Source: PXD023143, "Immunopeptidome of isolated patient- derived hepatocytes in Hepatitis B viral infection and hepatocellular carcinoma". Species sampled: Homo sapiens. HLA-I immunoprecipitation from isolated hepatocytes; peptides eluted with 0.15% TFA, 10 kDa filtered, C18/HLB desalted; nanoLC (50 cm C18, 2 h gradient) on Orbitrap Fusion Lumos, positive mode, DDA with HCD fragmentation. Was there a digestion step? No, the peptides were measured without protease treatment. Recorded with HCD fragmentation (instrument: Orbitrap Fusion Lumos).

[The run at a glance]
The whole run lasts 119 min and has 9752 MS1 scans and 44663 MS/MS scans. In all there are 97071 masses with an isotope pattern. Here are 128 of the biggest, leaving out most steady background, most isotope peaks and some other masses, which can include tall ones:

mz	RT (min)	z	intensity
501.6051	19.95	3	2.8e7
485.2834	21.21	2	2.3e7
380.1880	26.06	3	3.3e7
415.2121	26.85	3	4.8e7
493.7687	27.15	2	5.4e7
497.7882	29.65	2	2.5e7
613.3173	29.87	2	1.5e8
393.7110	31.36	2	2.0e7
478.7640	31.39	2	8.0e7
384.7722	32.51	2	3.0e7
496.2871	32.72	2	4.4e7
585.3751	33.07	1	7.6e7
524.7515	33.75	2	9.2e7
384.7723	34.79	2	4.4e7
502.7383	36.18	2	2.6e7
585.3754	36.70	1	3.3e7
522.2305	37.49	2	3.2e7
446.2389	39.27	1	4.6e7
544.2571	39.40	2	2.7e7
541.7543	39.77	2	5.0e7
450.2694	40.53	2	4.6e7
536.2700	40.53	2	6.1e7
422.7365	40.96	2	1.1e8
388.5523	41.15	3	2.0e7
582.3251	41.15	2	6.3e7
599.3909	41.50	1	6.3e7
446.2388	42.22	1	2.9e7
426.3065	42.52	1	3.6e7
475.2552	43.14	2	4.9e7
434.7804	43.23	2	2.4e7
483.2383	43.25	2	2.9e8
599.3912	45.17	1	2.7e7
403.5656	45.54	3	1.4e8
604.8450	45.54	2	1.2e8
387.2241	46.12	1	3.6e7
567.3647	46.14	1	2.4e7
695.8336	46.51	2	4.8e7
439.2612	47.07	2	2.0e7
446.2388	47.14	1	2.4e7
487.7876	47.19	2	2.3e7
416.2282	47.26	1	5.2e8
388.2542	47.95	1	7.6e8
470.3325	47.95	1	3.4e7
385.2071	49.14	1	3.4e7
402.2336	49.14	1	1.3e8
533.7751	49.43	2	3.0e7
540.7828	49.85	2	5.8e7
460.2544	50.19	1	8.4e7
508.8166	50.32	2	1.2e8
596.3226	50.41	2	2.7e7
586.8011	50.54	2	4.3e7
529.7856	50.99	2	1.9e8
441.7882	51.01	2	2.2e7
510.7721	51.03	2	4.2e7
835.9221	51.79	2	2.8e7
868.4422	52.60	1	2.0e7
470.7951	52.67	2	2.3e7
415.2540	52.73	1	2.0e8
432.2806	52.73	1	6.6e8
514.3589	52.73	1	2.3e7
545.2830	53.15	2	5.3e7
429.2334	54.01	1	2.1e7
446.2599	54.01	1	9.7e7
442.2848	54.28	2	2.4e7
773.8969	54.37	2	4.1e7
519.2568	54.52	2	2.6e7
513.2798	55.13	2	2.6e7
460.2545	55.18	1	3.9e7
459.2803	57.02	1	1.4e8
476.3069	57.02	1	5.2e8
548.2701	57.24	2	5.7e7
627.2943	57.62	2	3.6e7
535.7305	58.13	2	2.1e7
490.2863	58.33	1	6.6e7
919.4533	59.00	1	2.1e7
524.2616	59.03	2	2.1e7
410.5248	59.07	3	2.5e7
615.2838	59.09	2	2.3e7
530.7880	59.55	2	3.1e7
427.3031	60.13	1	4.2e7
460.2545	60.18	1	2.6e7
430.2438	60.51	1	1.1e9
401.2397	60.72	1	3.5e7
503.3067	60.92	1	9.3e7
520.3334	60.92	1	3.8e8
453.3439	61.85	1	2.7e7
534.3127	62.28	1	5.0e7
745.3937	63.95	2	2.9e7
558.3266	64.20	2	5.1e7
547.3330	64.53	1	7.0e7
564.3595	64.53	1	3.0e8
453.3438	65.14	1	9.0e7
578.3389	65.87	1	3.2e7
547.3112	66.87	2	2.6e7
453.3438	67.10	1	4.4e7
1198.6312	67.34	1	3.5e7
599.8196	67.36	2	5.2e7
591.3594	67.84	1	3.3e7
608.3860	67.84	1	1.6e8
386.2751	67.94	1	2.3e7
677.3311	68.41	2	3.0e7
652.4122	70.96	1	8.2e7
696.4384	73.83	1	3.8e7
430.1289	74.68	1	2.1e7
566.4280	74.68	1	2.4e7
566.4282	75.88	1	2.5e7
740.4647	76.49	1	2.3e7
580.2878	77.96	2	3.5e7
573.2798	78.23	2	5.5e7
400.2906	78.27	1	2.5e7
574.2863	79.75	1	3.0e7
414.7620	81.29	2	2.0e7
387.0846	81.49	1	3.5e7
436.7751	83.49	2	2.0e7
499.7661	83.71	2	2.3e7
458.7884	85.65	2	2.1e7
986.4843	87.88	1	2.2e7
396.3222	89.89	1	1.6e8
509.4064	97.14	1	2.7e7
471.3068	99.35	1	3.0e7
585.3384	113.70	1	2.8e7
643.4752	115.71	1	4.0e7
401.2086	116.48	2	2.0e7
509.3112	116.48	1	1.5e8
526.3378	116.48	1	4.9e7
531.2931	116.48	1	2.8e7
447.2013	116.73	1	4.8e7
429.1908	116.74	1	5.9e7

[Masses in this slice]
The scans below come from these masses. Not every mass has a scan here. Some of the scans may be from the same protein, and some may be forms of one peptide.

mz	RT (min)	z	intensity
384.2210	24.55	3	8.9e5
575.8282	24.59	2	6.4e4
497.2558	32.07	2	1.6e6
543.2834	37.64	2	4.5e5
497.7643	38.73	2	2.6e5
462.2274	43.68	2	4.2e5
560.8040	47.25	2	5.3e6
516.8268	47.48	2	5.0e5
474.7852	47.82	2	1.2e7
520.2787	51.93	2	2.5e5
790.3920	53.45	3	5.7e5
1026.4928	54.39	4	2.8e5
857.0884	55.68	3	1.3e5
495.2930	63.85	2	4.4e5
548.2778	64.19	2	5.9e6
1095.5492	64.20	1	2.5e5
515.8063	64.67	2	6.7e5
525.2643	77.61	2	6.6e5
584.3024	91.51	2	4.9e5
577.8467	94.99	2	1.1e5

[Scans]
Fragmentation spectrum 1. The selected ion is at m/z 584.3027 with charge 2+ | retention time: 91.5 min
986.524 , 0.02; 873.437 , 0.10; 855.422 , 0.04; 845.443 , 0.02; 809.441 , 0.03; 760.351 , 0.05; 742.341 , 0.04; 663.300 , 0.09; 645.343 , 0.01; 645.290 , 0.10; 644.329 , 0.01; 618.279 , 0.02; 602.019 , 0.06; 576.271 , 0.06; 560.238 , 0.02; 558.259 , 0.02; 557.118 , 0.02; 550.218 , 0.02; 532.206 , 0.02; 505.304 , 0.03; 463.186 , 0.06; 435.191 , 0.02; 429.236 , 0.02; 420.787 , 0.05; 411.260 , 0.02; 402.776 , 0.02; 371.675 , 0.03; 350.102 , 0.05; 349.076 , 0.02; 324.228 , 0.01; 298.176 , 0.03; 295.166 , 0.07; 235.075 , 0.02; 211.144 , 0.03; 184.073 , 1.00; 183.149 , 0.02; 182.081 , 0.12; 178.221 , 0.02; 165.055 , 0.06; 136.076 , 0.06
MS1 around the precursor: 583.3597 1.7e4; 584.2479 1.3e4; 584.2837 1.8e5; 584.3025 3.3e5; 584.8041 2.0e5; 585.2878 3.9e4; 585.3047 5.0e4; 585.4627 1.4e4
Peak identities: y1 = 182.081 | y2 = 295.166 | y4 = 505.304 | b2 = 235.075 | b3 = 350.102 | b4 = 463.186 | b5 = 576.271 | b6 = 663.300 | b7 = 760.351 | b8 = 873.437 | b9 = 986.524 | b5-18 = 558.259 | b6-18 = 645.290 | b7-18 = 742.341 | b8-64 = 809.441 | b8-18 = 855.422 | a4 = 435.191 | a8 = 845.443 | internal LSP = 298.176 | internal PLL = 324.228 | internal LLSP = 411.260 | internal SDLL = 429.236 | Imm-Y = 136.076
Suggested sequence: M(+15.99)SDLLSPLLY
Match probability: 0.50
Other possibilities: M(+15.99)SDLLSPILY (prob. 0.50)
These differ only by I and L, which have the same mass.
Protein: TBC1 domain family member 15 (TBC1D15, Q8TC07) (or a close relative)

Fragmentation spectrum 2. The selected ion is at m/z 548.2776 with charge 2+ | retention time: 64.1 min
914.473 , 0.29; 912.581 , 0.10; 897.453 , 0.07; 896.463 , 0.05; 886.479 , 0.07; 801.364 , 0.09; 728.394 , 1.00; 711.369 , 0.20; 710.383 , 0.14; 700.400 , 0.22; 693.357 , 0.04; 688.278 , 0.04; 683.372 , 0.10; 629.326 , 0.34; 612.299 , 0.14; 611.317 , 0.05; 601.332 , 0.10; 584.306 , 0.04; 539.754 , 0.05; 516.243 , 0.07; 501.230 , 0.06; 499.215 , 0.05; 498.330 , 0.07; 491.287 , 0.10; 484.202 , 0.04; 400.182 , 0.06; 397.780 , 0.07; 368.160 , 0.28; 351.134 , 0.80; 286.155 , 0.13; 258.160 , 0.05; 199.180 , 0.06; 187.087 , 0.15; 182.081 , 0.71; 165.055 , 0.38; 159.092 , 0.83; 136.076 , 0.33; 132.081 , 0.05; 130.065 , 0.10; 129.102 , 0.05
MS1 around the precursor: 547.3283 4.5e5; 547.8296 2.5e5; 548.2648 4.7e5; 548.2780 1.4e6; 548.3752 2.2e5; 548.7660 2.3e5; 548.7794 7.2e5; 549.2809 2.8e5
Peak identities: y1 = 182.081 | y2 = 368.160 | b5 = 516.243 | b6 = 629.326 | b7 = 728.394 | b8 = 914.473 | b5-17 = 499.215 | b6-18 = 611.317 | b6-17 = 612.299 | b7-18 = 710.383 | b7-17 = 711.369 | b8-18 = 896.463 | b8-17 = 897.453 | a6 = 601.332 | a7 = 700.400 | a8 = 886.479 | internal VW-28 = 258.160 | internal VW = 286.155 | internal DNGI = 400.182 | Imm-Y = 136.076 | Imm-W = 159.092
Suggested sequence: KTDNGIVWY
Match probability: 0.99
Protein: Fibrinogen-like protein 1 (FGL1, Q08830)

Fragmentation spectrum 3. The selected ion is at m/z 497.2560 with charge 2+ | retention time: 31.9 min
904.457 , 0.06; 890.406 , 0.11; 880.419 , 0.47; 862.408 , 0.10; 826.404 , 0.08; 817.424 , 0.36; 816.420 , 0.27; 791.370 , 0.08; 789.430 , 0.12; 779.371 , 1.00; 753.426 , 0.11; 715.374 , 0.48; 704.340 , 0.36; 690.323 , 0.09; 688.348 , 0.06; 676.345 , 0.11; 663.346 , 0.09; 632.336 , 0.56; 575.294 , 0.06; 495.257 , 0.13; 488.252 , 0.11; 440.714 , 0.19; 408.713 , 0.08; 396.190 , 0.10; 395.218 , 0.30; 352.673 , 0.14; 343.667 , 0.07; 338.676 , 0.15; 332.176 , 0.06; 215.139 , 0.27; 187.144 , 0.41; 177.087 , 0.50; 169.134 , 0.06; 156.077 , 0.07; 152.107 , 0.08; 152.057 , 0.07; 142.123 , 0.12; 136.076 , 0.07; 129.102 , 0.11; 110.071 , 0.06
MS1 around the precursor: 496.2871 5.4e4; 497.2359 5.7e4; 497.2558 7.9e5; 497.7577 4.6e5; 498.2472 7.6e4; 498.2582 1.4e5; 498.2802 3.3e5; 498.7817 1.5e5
Peak identities: y2 = 177.087 | y6 = 632.336 | y7 = 779.371 | y8 = 880.419 | y8^2 = 440.714 | b2 = 215.139 | b5 = 575.294 | b6 = 704.340 | b6^2 = 352.673 | b7 = 817.424 | b8 = 904.457 | y7-64 = 715.374 | y8-64 = 816.420 | y8-18 = 862.408 | y8-64^2 = 408.713 | b6-18^2 = 343.667 | b7-64 = 753.426 | a2 = 187.144 | a6 = 676.345 | a7 = 789.430 | precursor-18^2 = 488.252
Suggested sequence: LTM(+15.99)GREISA
Match probability: 0.99
Protein: Fibrinogen-like protein 1 (FGL1, Q08830)

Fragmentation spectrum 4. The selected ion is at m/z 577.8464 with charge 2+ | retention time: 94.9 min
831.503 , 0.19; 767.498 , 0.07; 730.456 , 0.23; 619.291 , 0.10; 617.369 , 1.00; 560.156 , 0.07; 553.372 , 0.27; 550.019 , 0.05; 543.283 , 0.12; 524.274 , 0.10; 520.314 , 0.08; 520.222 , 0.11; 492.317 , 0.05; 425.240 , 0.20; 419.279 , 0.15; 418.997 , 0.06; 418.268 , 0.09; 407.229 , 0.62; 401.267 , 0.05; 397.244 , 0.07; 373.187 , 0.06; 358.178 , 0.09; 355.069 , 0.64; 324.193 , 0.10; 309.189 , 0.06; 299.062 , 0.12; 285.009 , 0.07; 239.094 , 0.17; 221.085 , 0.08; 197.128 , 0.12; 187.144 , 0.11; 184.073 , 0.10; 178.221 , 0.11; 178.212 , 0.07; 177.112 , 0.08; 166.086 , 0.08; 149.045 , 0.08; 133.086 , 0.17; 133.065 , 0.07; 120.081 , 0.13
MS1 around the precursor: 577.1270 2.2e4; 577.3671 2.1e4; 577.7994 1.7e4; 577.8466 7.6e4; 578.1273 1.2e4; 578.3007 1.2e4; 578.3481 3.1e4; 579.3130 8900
Peak identities: y3 = 407.229 | y4 = 520.314 | y5 = 617.369 | y5^2 = 309.189 | y6 = 730.456 | y7 = 831.503 | b3 = 324.193 | b4 = 425.240 | y5-64 = 553.372 | a4 = 397.244 | internal PLM(+15.99) = 358.178
Suggested sequence: (-17.03)-QVLTLPLM(+15.99)LK
Match probability: 0.99
Protein: Copine-1 (CPNE1, Q99829)

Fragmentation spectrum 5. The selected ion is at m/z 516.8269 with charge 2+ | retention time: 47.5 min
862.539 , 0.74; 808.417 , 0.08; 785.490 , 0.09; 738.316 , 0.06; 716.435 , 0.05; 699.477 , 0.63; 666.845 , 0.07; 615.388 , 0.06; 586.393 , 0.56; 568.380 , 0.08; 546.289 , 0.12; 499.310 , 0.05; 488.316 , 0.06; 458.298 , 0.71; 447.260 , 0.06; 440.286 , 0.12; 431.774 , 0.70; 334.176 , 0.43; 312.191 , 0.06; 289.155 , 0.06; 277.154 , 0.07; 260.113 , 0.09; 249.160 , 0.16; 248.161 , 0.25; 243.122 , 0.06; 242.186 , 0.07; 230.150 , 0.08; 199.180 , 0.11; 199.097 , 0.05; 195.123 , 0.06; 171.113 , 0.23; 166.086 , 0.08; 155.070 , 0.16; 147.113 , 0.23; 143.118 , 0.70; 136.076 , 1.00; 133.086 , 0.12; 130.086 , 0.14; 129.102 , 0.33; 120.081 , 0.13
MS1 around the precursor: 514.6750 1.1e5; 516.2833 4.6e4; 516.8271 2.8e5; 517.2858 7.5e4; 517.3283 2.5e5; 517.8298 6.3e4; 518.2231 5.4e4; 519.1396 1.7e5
Peak identities: y1 = 147.113 | y2 = 248.161 | y4 = 458.298 | y5 = 586.393 | y6 = 699.477 | y7 = 862.539 | y7^2 = 431.774 | y8^2 = 488.316 | b2 = 171.113 | b3 = 334.176 | b4 = 447.260 | b7 = 785.490 | y1-18 = 129.102 | y1-17 = 130.086 | y2-18 = 230.150 | y4-18 = 440.286 | y5-18 = 568.380 | a2 = 143.118 | internal LK = 242.186 | internal LY-28 = 249.160 | internal LY = 277.154 | internal PIT = 312.191 | Imm-Y = 136.076
Suggested sequence: GLYLKPITK
Match probability: 0.99
Protein: A-kinase anchor protein 17A (AKAP17A, Q02040)

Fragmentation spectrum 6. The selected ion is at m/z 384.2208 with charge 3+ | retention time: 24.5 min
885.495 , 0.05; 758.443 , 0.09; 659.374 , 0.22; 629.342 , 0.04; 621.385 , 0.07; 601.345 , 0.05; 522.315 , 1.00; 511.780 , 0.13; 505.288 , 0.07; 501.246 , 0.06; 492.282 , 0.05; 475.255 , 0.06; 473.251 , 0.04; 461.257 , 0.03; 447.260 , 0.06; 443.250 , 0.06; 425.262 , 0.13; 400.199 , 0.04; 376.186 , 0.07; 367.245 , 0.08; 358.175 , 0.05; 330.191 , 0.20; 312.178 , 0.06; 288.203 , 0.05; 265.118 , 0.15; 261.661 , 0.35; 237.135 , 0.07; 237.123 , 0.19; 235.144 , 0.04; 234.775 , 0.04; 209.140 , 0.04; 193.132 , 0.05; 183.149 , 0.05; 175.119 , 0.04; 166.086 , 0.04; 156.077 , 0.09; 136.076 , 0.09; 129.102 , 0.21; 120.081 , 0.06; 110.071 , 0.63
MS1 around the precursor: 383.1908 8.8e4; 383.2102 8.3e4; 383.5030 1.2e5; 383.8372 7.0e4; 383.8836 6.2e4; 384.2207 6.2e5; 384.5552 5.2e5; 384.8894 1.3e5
Peak identities: y1 = 156.077 | y2 = 312.178 | y3 = 425.262 | y4 = 522.315 | y4^2 = 261.661 | y5 = 659.374 | y5^2 = 330.191 | y6 = 758.443 | y7^2 = 461.257 | y8^2 = 511.780 | b4 = 492.282 | b5 = 629.342 | y4-17 = 505.288 | b3-17 = 376.186 | b4-17 = 475.255 | a5 = 601.345 | internal VH-28 = 209.140 | internal TY-28 = 237.123 | internal VH = 237.135 | internal TY = 265.118 | internal PIR = 367.245 | internal YVH = 400.199 | internal TYVH = 501.246 | Imm-H = 110.071 | Imm-Y = 136.076
Suggested sequence: KTYVHPIRH
Match probability: 0.99
Protein: Voltage-gated inwardly rectifying potassium channel KCNH7 (KCNH7, Q9NS40)

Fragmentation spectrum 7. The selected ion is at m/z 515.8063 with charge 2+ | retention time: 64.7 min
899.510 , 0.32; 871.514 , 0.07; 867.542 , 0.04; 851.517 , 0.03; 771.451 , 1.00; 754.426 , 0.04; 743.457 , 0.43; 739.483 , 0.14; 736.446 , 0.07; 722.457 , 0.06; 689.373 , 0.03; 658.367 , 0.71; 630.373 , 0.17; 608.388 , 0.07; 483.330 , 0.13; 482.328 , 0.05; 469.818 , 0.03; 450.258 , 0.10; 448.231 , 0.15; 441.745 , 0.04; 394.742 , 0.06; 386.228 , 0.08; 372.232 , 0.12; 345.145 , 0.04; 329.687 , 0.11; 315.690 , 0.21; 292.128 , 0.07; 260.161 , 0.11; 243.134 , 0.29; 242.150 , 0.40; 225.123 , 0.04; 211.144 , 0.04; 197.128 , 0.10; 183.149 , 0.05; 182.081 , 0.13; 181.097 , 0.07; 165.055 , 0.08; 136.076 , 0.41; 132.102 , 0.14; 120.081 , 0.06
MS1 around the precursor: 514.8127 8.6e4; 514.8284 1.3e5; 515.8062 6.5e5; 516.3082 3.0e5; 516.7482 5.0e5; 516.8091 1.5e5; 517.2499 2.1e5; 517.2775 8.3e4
Peak identities: y1 = 132.102 | y2 = 260.161 | y6 = 739.483 | y7 = 867.542 | b2 = 292.128 | b3 = 448.231 | b5 = 658.367 | b5^2 = 329.687 | b6 = 771.451 | b6^2 = 386.228 | b7 = 899.510 | b7^2 = 450.258 | y2-18 = 242.150 | y2-17 = 243.134 | y6-17 = 722.457 | b6-17 = 754.426 | b7-17^2 = 441.745 | a5 = 630.373 | a6 = 743.457 | a7 = 871.514 | internal PI-28 = 183.149 | internal PI = 211.144 | Imm-Y = 136.076
Suggested sequence: YQRPIIQL
Match probability: 0.99
Protein: Voltage-gated inwardly rectifying potassium channel KCNH7 (KCNH7, Q9NS40)

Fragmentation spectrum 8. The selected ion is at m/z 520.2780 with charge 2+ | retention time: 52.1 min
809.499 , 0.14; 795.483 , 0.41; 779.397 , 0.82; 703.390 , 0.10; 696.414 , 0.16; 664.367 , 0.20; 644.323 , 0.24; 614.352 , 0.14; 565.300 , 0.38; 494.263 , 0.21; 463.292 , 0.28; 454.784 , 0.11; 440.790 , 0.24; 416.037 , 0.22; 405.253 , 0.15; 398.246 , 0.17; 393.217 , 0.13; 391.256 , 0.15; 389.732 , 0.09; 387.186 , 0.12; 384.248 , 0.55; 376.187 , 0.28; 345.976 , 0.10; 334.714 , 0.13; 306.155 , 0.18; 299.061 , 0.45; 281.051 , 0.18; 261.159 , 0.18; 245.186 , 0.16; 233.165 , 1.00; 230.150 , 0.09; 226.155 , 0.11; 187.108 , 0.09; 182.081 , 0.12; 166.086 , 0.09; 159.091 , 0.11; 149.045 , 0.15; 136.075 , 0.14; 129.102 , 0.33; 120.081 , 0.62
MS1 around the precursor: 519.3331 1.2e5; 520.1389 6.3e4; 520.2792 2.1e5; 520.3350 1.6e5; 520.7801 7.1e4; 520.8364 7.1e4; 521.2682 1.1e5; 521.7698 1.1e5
Peak identities: y3 = 393.217 | y4 = 494.263 | y5 = 565.300 | y6 = 664.367 | y7 = 779.397 | b2 = 261.159 | b3 = 376.187 | a2 = 233.165 | internal TK = 230.150 | internal DVAT = 387.186 | Imm-F = 120.081
Suggested sequence: FIDVATKVM(+15.99)
Match probability: 0.99
Protein: Carbamoyl-phosphate synthase [ammonia], mitochondrial (CPS1, P31327)

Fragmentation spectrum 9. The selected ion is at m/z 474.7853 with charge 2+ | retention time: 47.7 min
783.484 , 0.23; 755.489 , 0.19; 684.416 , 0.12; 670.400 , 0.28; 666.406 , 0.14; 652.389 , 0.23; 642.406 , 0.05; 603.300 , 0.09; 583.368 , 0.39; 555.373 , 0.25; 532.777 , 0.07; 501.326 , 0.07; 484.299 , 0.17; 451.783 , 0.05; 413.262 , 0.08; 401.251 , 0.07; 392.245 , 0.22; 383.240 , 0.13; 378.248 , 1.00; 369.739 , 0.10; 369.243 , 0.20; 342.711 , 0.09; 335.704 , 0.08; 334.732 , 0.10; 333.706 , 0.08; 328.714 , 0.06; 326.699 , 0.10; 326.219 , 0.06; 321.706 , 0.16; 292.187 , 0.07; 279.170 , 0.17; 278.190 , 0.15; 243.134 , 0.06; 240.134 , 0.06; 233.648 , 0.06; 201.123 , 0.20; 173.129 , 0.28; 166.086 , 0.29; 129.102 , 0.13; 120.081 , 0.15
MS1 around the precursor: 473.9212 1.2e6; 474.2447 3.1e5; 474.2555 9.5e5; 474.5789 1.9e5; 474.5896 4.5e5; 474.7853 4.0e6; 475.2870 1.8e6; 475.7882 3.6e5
Peak identities: y1 = 166.086 | y2 = 279.170 | b3 = 413.262 | b4 = 484.299 | b5 = 583.368 | b5^2 = 292.187 | b6 = 670.400 | b6^2 = 335.704 | b7 = 783.484 | b7^2 = 392.245 | b4-18^2 = 233.648 | b6-18 = 652.389 | b6-18^2 = 326.699 | b7-18^2 = 383.240 | a5 = 555.373 | a6 = 642.406 | a7 = 755.489 | internal SL-28 = 173.129 | internal SL = 201.123 | Imm-F = 120.081
Suggested sequence: RQKAVSLF
Match probability: 0.95
Protein: Interferon alpha-inducible protein 6 (IFI6, P09912)

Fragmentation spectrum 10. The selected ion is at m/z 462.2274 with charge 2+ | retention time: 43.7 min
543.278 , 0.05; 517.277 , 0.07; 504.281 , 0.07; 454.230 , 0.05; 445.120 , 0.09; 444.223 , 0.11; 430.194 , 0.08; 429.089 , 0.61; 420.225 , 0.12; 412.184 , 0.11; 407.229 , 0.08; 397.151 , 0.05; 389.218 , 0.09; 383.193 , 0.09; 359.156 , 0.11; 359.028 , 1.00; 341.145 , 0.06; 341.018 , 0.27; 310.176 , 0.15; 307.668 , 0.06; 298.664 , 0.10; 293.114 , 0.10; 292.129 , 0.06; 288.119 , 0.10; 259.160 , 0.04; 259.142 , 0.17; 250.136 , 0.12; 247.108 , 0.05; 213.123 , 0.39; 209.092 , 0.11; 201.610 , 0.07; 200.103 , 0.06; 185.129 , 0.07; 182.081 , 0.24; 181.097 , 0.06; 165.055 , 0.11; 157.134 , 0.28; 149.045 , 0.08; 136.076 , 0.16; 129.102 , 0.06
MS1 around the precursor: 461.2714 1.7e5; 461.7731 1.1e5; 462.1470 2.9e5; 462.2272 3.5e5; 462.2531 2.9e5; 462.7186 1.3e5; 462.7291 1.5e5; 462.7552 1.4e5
Peak identities: y1 = 182.081 | b2 = 185.129 | b6 = 543.278 | y2-18 = 292.129 | y2-17 = 293.114 | b4-18 = 383.193 | b5-18 = 454.230 | a2 = 157.134 | Imm-Y = 136.076
Suggested sequence: AISEAAAQY
Match probability: 0.90
Protein: Calpain small subunit 1 (CAPNS1, P04632)

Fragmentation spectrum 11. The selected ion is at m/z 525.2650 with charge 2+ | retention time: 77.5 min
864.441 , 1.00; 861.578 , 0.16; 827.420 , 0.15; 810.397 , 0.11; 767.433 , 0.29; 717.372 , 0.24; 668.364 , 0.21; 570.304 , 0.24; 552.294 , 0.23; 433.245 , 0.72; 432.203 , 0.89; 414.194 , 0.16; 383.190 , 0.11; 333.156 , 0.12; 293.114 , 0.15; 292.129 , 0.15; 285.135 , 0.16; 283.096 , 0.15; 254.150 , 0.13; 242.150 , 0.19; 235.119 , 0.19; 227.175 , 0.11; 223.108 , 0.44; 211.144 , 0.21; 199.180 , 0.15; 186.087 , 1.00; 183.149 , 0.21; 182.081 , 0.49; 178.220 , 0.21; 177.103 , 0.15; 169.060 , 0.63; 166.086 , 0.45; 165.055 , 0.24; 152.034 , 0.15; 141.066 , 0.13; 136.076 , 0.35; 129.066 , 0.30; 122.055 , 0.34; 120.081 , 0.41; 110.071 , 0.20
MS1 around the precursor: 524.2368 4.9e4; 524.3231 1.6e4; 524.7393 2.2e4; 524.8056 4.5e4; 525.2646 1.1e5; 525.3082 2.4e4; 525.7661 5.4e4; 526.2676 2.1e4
Peak identities: y1 = 166.086 | y2 = 223.108 | y4 = 433.245 | y5 = 570.304 | y6 = 717.372 | y7 = 864.441 | b2 = 186.087 | b3 = 333.156 | b7 = 827.420 | b2-17 = 169.060 | b7-17 = 810.397 | internal PI-28 = 183.149 | internal PI = 211.144 | internal HP = 235.119 | internal FH = 285.135 | internal FFH = 432.203 | Imm-H = 110.071 | Imm-F = 120.081
Suggested sequence: GQFFHPIGF
Match probability: 0.99
Protein: Inter-alpha-trypsin inhibitor heavy chain H1 (ITIH1, P19827)

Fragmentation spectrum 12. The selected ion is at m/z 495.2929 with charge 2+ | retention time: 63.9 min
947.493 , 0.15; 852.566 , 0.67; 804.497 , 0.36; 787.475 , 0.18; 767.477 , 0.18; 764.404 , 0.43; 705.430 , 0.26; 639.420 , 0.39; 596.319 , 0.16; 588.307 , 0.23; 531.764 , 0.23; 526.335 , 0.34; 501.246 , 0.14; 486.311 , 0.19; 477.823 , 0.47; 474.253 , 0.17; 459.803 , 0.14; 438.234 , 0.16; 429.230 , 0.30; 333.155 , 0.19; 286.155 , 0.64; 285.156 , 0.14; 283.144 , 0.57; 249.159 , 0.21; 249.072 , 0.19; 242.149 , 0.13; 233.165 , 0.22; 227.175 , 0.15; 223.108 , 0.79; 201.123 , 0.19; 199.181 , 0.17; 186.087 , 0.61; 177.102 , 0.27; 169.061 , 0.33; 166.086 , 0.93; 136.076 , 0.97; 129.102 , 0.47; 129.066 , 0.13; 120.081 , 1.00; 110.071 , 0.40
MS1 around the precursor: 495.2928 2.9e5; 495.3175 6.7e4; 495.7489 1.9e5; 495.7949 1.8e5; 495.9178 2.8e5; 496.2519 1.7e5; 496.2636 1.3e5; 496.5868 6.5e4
Peak identities: y1 = 166.086 | y2 = 223.108 | y6 = 705.430 | y7 = 804.497 | b2 = 186.087 | b3 = 285.156 | b5 = 526.335 | b6 = 639.420 | b7 = 767.477 | y3-18 = 333.155 | y7-17 = 787.475 | b2-17 = 169.061 | Imm-F = 120.081
Suggested sequence: GQVKLIQGF
Match probability: 0.99
Protein: Protein ELYS (AHCTF1, Q8WYP5)

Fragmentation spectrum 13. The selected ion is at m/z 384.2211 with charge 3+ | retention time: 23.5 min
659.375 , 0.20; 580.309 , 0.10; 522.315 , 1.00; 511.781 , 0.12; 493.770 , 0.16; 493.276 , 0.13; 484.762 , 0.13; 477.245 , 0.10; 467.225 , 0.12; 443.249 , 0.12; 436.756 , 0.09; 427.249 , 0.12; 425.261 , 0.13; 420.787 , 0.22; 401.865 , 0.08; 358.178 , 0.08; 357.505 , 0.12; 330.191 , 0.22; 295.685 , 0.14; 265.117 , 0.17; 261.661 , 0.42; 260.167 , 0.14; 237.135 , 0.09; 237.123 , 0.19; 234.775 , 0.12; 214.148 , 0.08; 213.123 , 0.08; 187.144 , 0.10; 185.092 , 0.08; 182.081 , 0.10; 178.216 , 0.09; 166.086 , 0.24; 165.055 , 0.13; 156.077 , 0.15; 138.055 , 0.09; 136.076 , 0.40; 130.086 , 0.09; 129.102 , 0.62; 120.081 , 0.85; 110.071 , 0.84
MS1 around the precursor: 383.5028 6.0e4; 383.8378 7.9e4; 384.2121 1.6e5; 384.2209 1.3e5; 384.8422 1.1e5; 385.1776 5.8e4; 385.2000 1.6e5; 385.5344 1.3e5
Same precursor as scan 6. Recurring here: that scan's y1, y3, y4, y4^2, y5, y5^2 and y8^2.
Peak identities: y1 = 156.077 | y3 = 425.261 | y4 = 522.315 | y4^2 = 261.661 | y5 = 659.375 | y5^2 = 330.191 | y8^2 = 511.781 | b2-17 = 213.123 | internal TY-28 = 237.123 | internal VH = 237.135 | internal TY = 265.117 | Imm-H = 110.071 | Imm-Y = 136.076
Suggested sequence: KTYVHPIRH
Match probability: 0.99
Protein: Voltage-gated inwardly rectifying potassium channel KCNH7 (KCNH7, Q9NS40)

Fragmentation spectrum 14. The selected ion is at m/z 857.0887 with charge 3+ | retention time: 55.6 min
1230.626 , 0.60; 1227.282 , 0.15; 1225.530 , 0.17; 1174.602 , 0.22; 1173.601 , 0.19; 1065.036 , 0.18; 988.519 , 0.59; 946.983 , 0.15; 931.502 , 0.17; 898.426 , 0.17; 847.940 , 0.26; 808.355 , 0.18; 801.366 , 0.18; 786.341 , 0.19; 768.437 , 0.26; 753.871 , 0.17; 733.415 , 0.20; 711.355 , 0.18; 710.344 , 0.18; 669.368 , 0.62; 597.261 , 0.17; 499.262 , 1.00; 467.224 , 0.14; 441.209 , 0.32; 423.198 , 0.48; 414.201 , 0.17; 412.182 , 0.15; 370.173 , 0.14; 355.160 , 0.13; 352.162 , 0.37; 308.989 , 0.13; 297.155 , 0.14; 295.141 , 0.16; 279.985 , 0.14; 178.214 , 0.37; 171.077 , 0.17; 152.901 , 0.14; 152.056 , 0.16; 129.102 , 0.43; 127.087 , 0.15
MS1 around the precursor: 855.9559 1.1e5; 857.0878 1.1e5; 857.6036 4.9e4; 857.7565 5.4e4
Peak identities: no assignments
Suggested sequence: none found

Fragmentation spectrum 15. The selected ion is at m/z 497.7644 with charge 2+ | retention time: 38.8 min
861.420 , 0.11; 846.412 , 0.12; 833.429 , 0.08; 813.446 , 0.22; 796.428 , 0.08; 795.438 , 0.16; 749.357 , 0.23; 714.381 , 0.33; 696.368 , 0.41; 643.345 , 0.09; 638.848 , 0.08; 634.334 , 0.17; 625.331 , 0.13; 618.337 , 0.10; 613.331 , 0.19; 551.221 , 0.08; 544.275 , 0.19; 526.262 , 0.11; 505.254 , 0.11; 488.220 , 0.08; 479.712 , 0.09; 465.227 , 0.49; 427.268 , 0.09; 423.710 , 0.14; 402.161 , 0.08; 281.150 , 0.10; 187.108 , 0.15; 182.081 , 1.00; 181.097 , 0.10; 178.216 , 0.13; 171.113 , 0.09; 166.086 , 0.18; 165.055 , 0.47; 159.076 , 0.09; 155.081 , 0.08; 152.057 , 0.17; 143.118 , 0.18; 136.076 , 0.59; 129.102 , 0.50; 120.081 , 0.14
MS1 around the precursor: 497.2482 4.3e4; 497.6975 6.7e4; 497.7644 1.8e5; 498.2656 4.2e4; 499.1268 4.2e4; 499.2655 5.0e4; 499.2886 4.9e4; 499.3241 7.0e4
Peak identities: y1 = 182.081 | y2 = 281.150 | b2 = 171.113 | b4 = 427.268 | b6 = 613.331 | b7 = 714.381 | b8 = 813.446 | b7-18 = 696.368 | b8-18 = 795.438 | b8-17 = 796.428 | a2 = 143.118 | Imm-Y = 136.076
Suggested sequence: GLKQADTVY
Match probability: 0.99
Protein: Carbamoyl-phosphate synthase [ammonia], mitochondrial (CPS1, P31327)

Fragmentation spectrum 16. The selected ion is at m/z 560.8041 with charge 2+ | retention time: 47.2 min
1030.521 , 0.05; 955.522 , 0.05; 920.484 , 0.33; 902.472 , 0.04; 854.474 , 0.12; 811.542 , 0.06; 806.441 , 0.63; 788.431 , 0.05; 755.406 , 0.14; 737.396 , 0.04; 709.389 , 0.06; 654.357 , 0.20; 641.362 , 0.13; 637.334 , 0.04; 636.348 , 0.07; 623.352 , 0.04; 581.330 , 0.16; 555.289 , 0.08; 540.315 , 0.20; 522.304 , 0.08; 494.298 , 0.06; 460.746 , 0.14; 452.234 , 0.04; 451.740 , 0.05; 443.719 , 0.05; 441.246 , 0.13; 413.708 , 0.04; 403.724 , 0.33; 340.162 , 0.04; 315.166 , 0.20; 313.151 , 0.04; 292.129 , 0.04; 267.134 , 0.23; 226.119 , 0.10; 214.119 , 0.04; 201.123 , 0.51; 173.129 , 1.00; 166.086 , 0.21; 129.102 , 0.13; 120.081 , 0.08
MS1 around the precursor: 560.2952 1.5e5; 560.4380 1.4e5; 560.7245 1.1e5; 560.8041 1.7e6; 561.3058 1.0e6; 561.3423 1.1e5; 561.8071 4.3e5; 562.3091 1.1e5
Peak identities: y1 = 166.086 | y2 = 267.134 | y4 = 494.298 | y5 = 581.330 | y6 = 709.389 | y7 = 806.441 | y7^2 = 403.724 | y8 = 920.484 | y8^2 = 460.746 | b2 = 201.123 | b3 = 315.166 | b7 = 755.406 | b8 = 854.474 | b9 = 955.522 | y7-18 = 788.431 | y8-18 = 902.472 | y8-18^2 = 451.740 | y8-17^2 = 452.234 | b7-18 = 737.396 | a2 = 173.129 | internal VN = 214.119 | internal PQ = 226.119 | internal PQS = 313.151 | internal NPQ = 340.162 | internal PQSK = 441.246 | internal PQSKV = 540.315 | internal PQSKVT = 641.362 | Imm-F = 120.081
Suggested sequence: TVNPQSKVTF
Match probability: 0.99
Protein: Inter-alpha-trypsin inhibitor heavy chain H1 (ITIH1, P19827)

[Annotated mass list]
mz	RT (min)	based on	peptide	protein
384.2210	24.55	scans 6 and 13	KTYVHPIRH	KCNH7
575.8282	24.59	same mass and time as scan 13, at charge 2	KTYVHPIRH	KCNH7
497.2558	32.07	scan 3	LTM(+15.99)GREISA	FGL1
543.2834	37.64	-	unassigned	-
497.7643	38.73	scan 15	GLKQADTVY	CPS1
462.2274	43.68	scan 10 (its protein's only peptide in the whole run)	AISEAAAQY	CAPNS1 (rests on one peptide)
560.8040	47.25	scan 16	TVNPQSKVTF	ITIH1
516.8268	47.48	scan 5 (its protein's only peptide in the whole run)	GLYLKPITK	AKAP17A (rests on one peptide)
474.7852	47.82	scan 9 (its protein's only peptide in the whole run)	RQKAVSLF	IFI6 (rests on one peptide)
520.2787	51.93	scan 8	FIDVATKVM(+15.99)	CPS1
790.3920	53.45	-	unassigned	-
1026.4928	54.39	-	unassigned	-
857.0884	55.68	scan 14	unassigned	-
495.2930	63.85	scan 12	GQVKLIQGF	AHCTF1
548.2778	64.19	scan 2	KTDNGIVWY	FGL1
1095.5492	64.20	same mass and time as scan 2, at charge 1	KTDNGIVWY	FGL1
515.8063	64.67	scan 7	YQRPIIQL	KCNH7
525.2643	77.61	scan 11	GQFFHPIGF	ITIH1
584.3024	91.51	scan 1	M(+15.99)SDLLSPLLY (I or L uncertain)	TBC1D15 (or a close relative)
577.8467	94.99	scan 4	(-17.03)-QVLTLPLM(+15.99)LK	CPNE1

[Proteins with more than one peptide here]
- Scans 2 and 3: 2 peptides of Fibrinogen-like protein 1 (FGL1, Q08830). These scans cover residues 14-22 and 278-286 of its 312 residues.
- Scans 6, 7 and 13: 2 peptides of Voltage-gated inwardly rectifying potassium channel KCNH7 (KCNH7, Q9NS40). These scans cover residues 1080-1087 and 1160-1168 of its 1196 residues.
- Scans 8 and 15: 2 peptides of Carbamoyl-phosphate synthase [ammonia], mitochondrial (CPS1, P31327). These scans cover residues 475-483 and 1275-1283 of its 1500 residues.
- Scans 11 and 16: 2 peptides of Inter-alpha-trypsin inhibitor heavy chain H1 (ITIH1, P19827). These scans cover residues 151-160 and 832-840 of its 911 residues.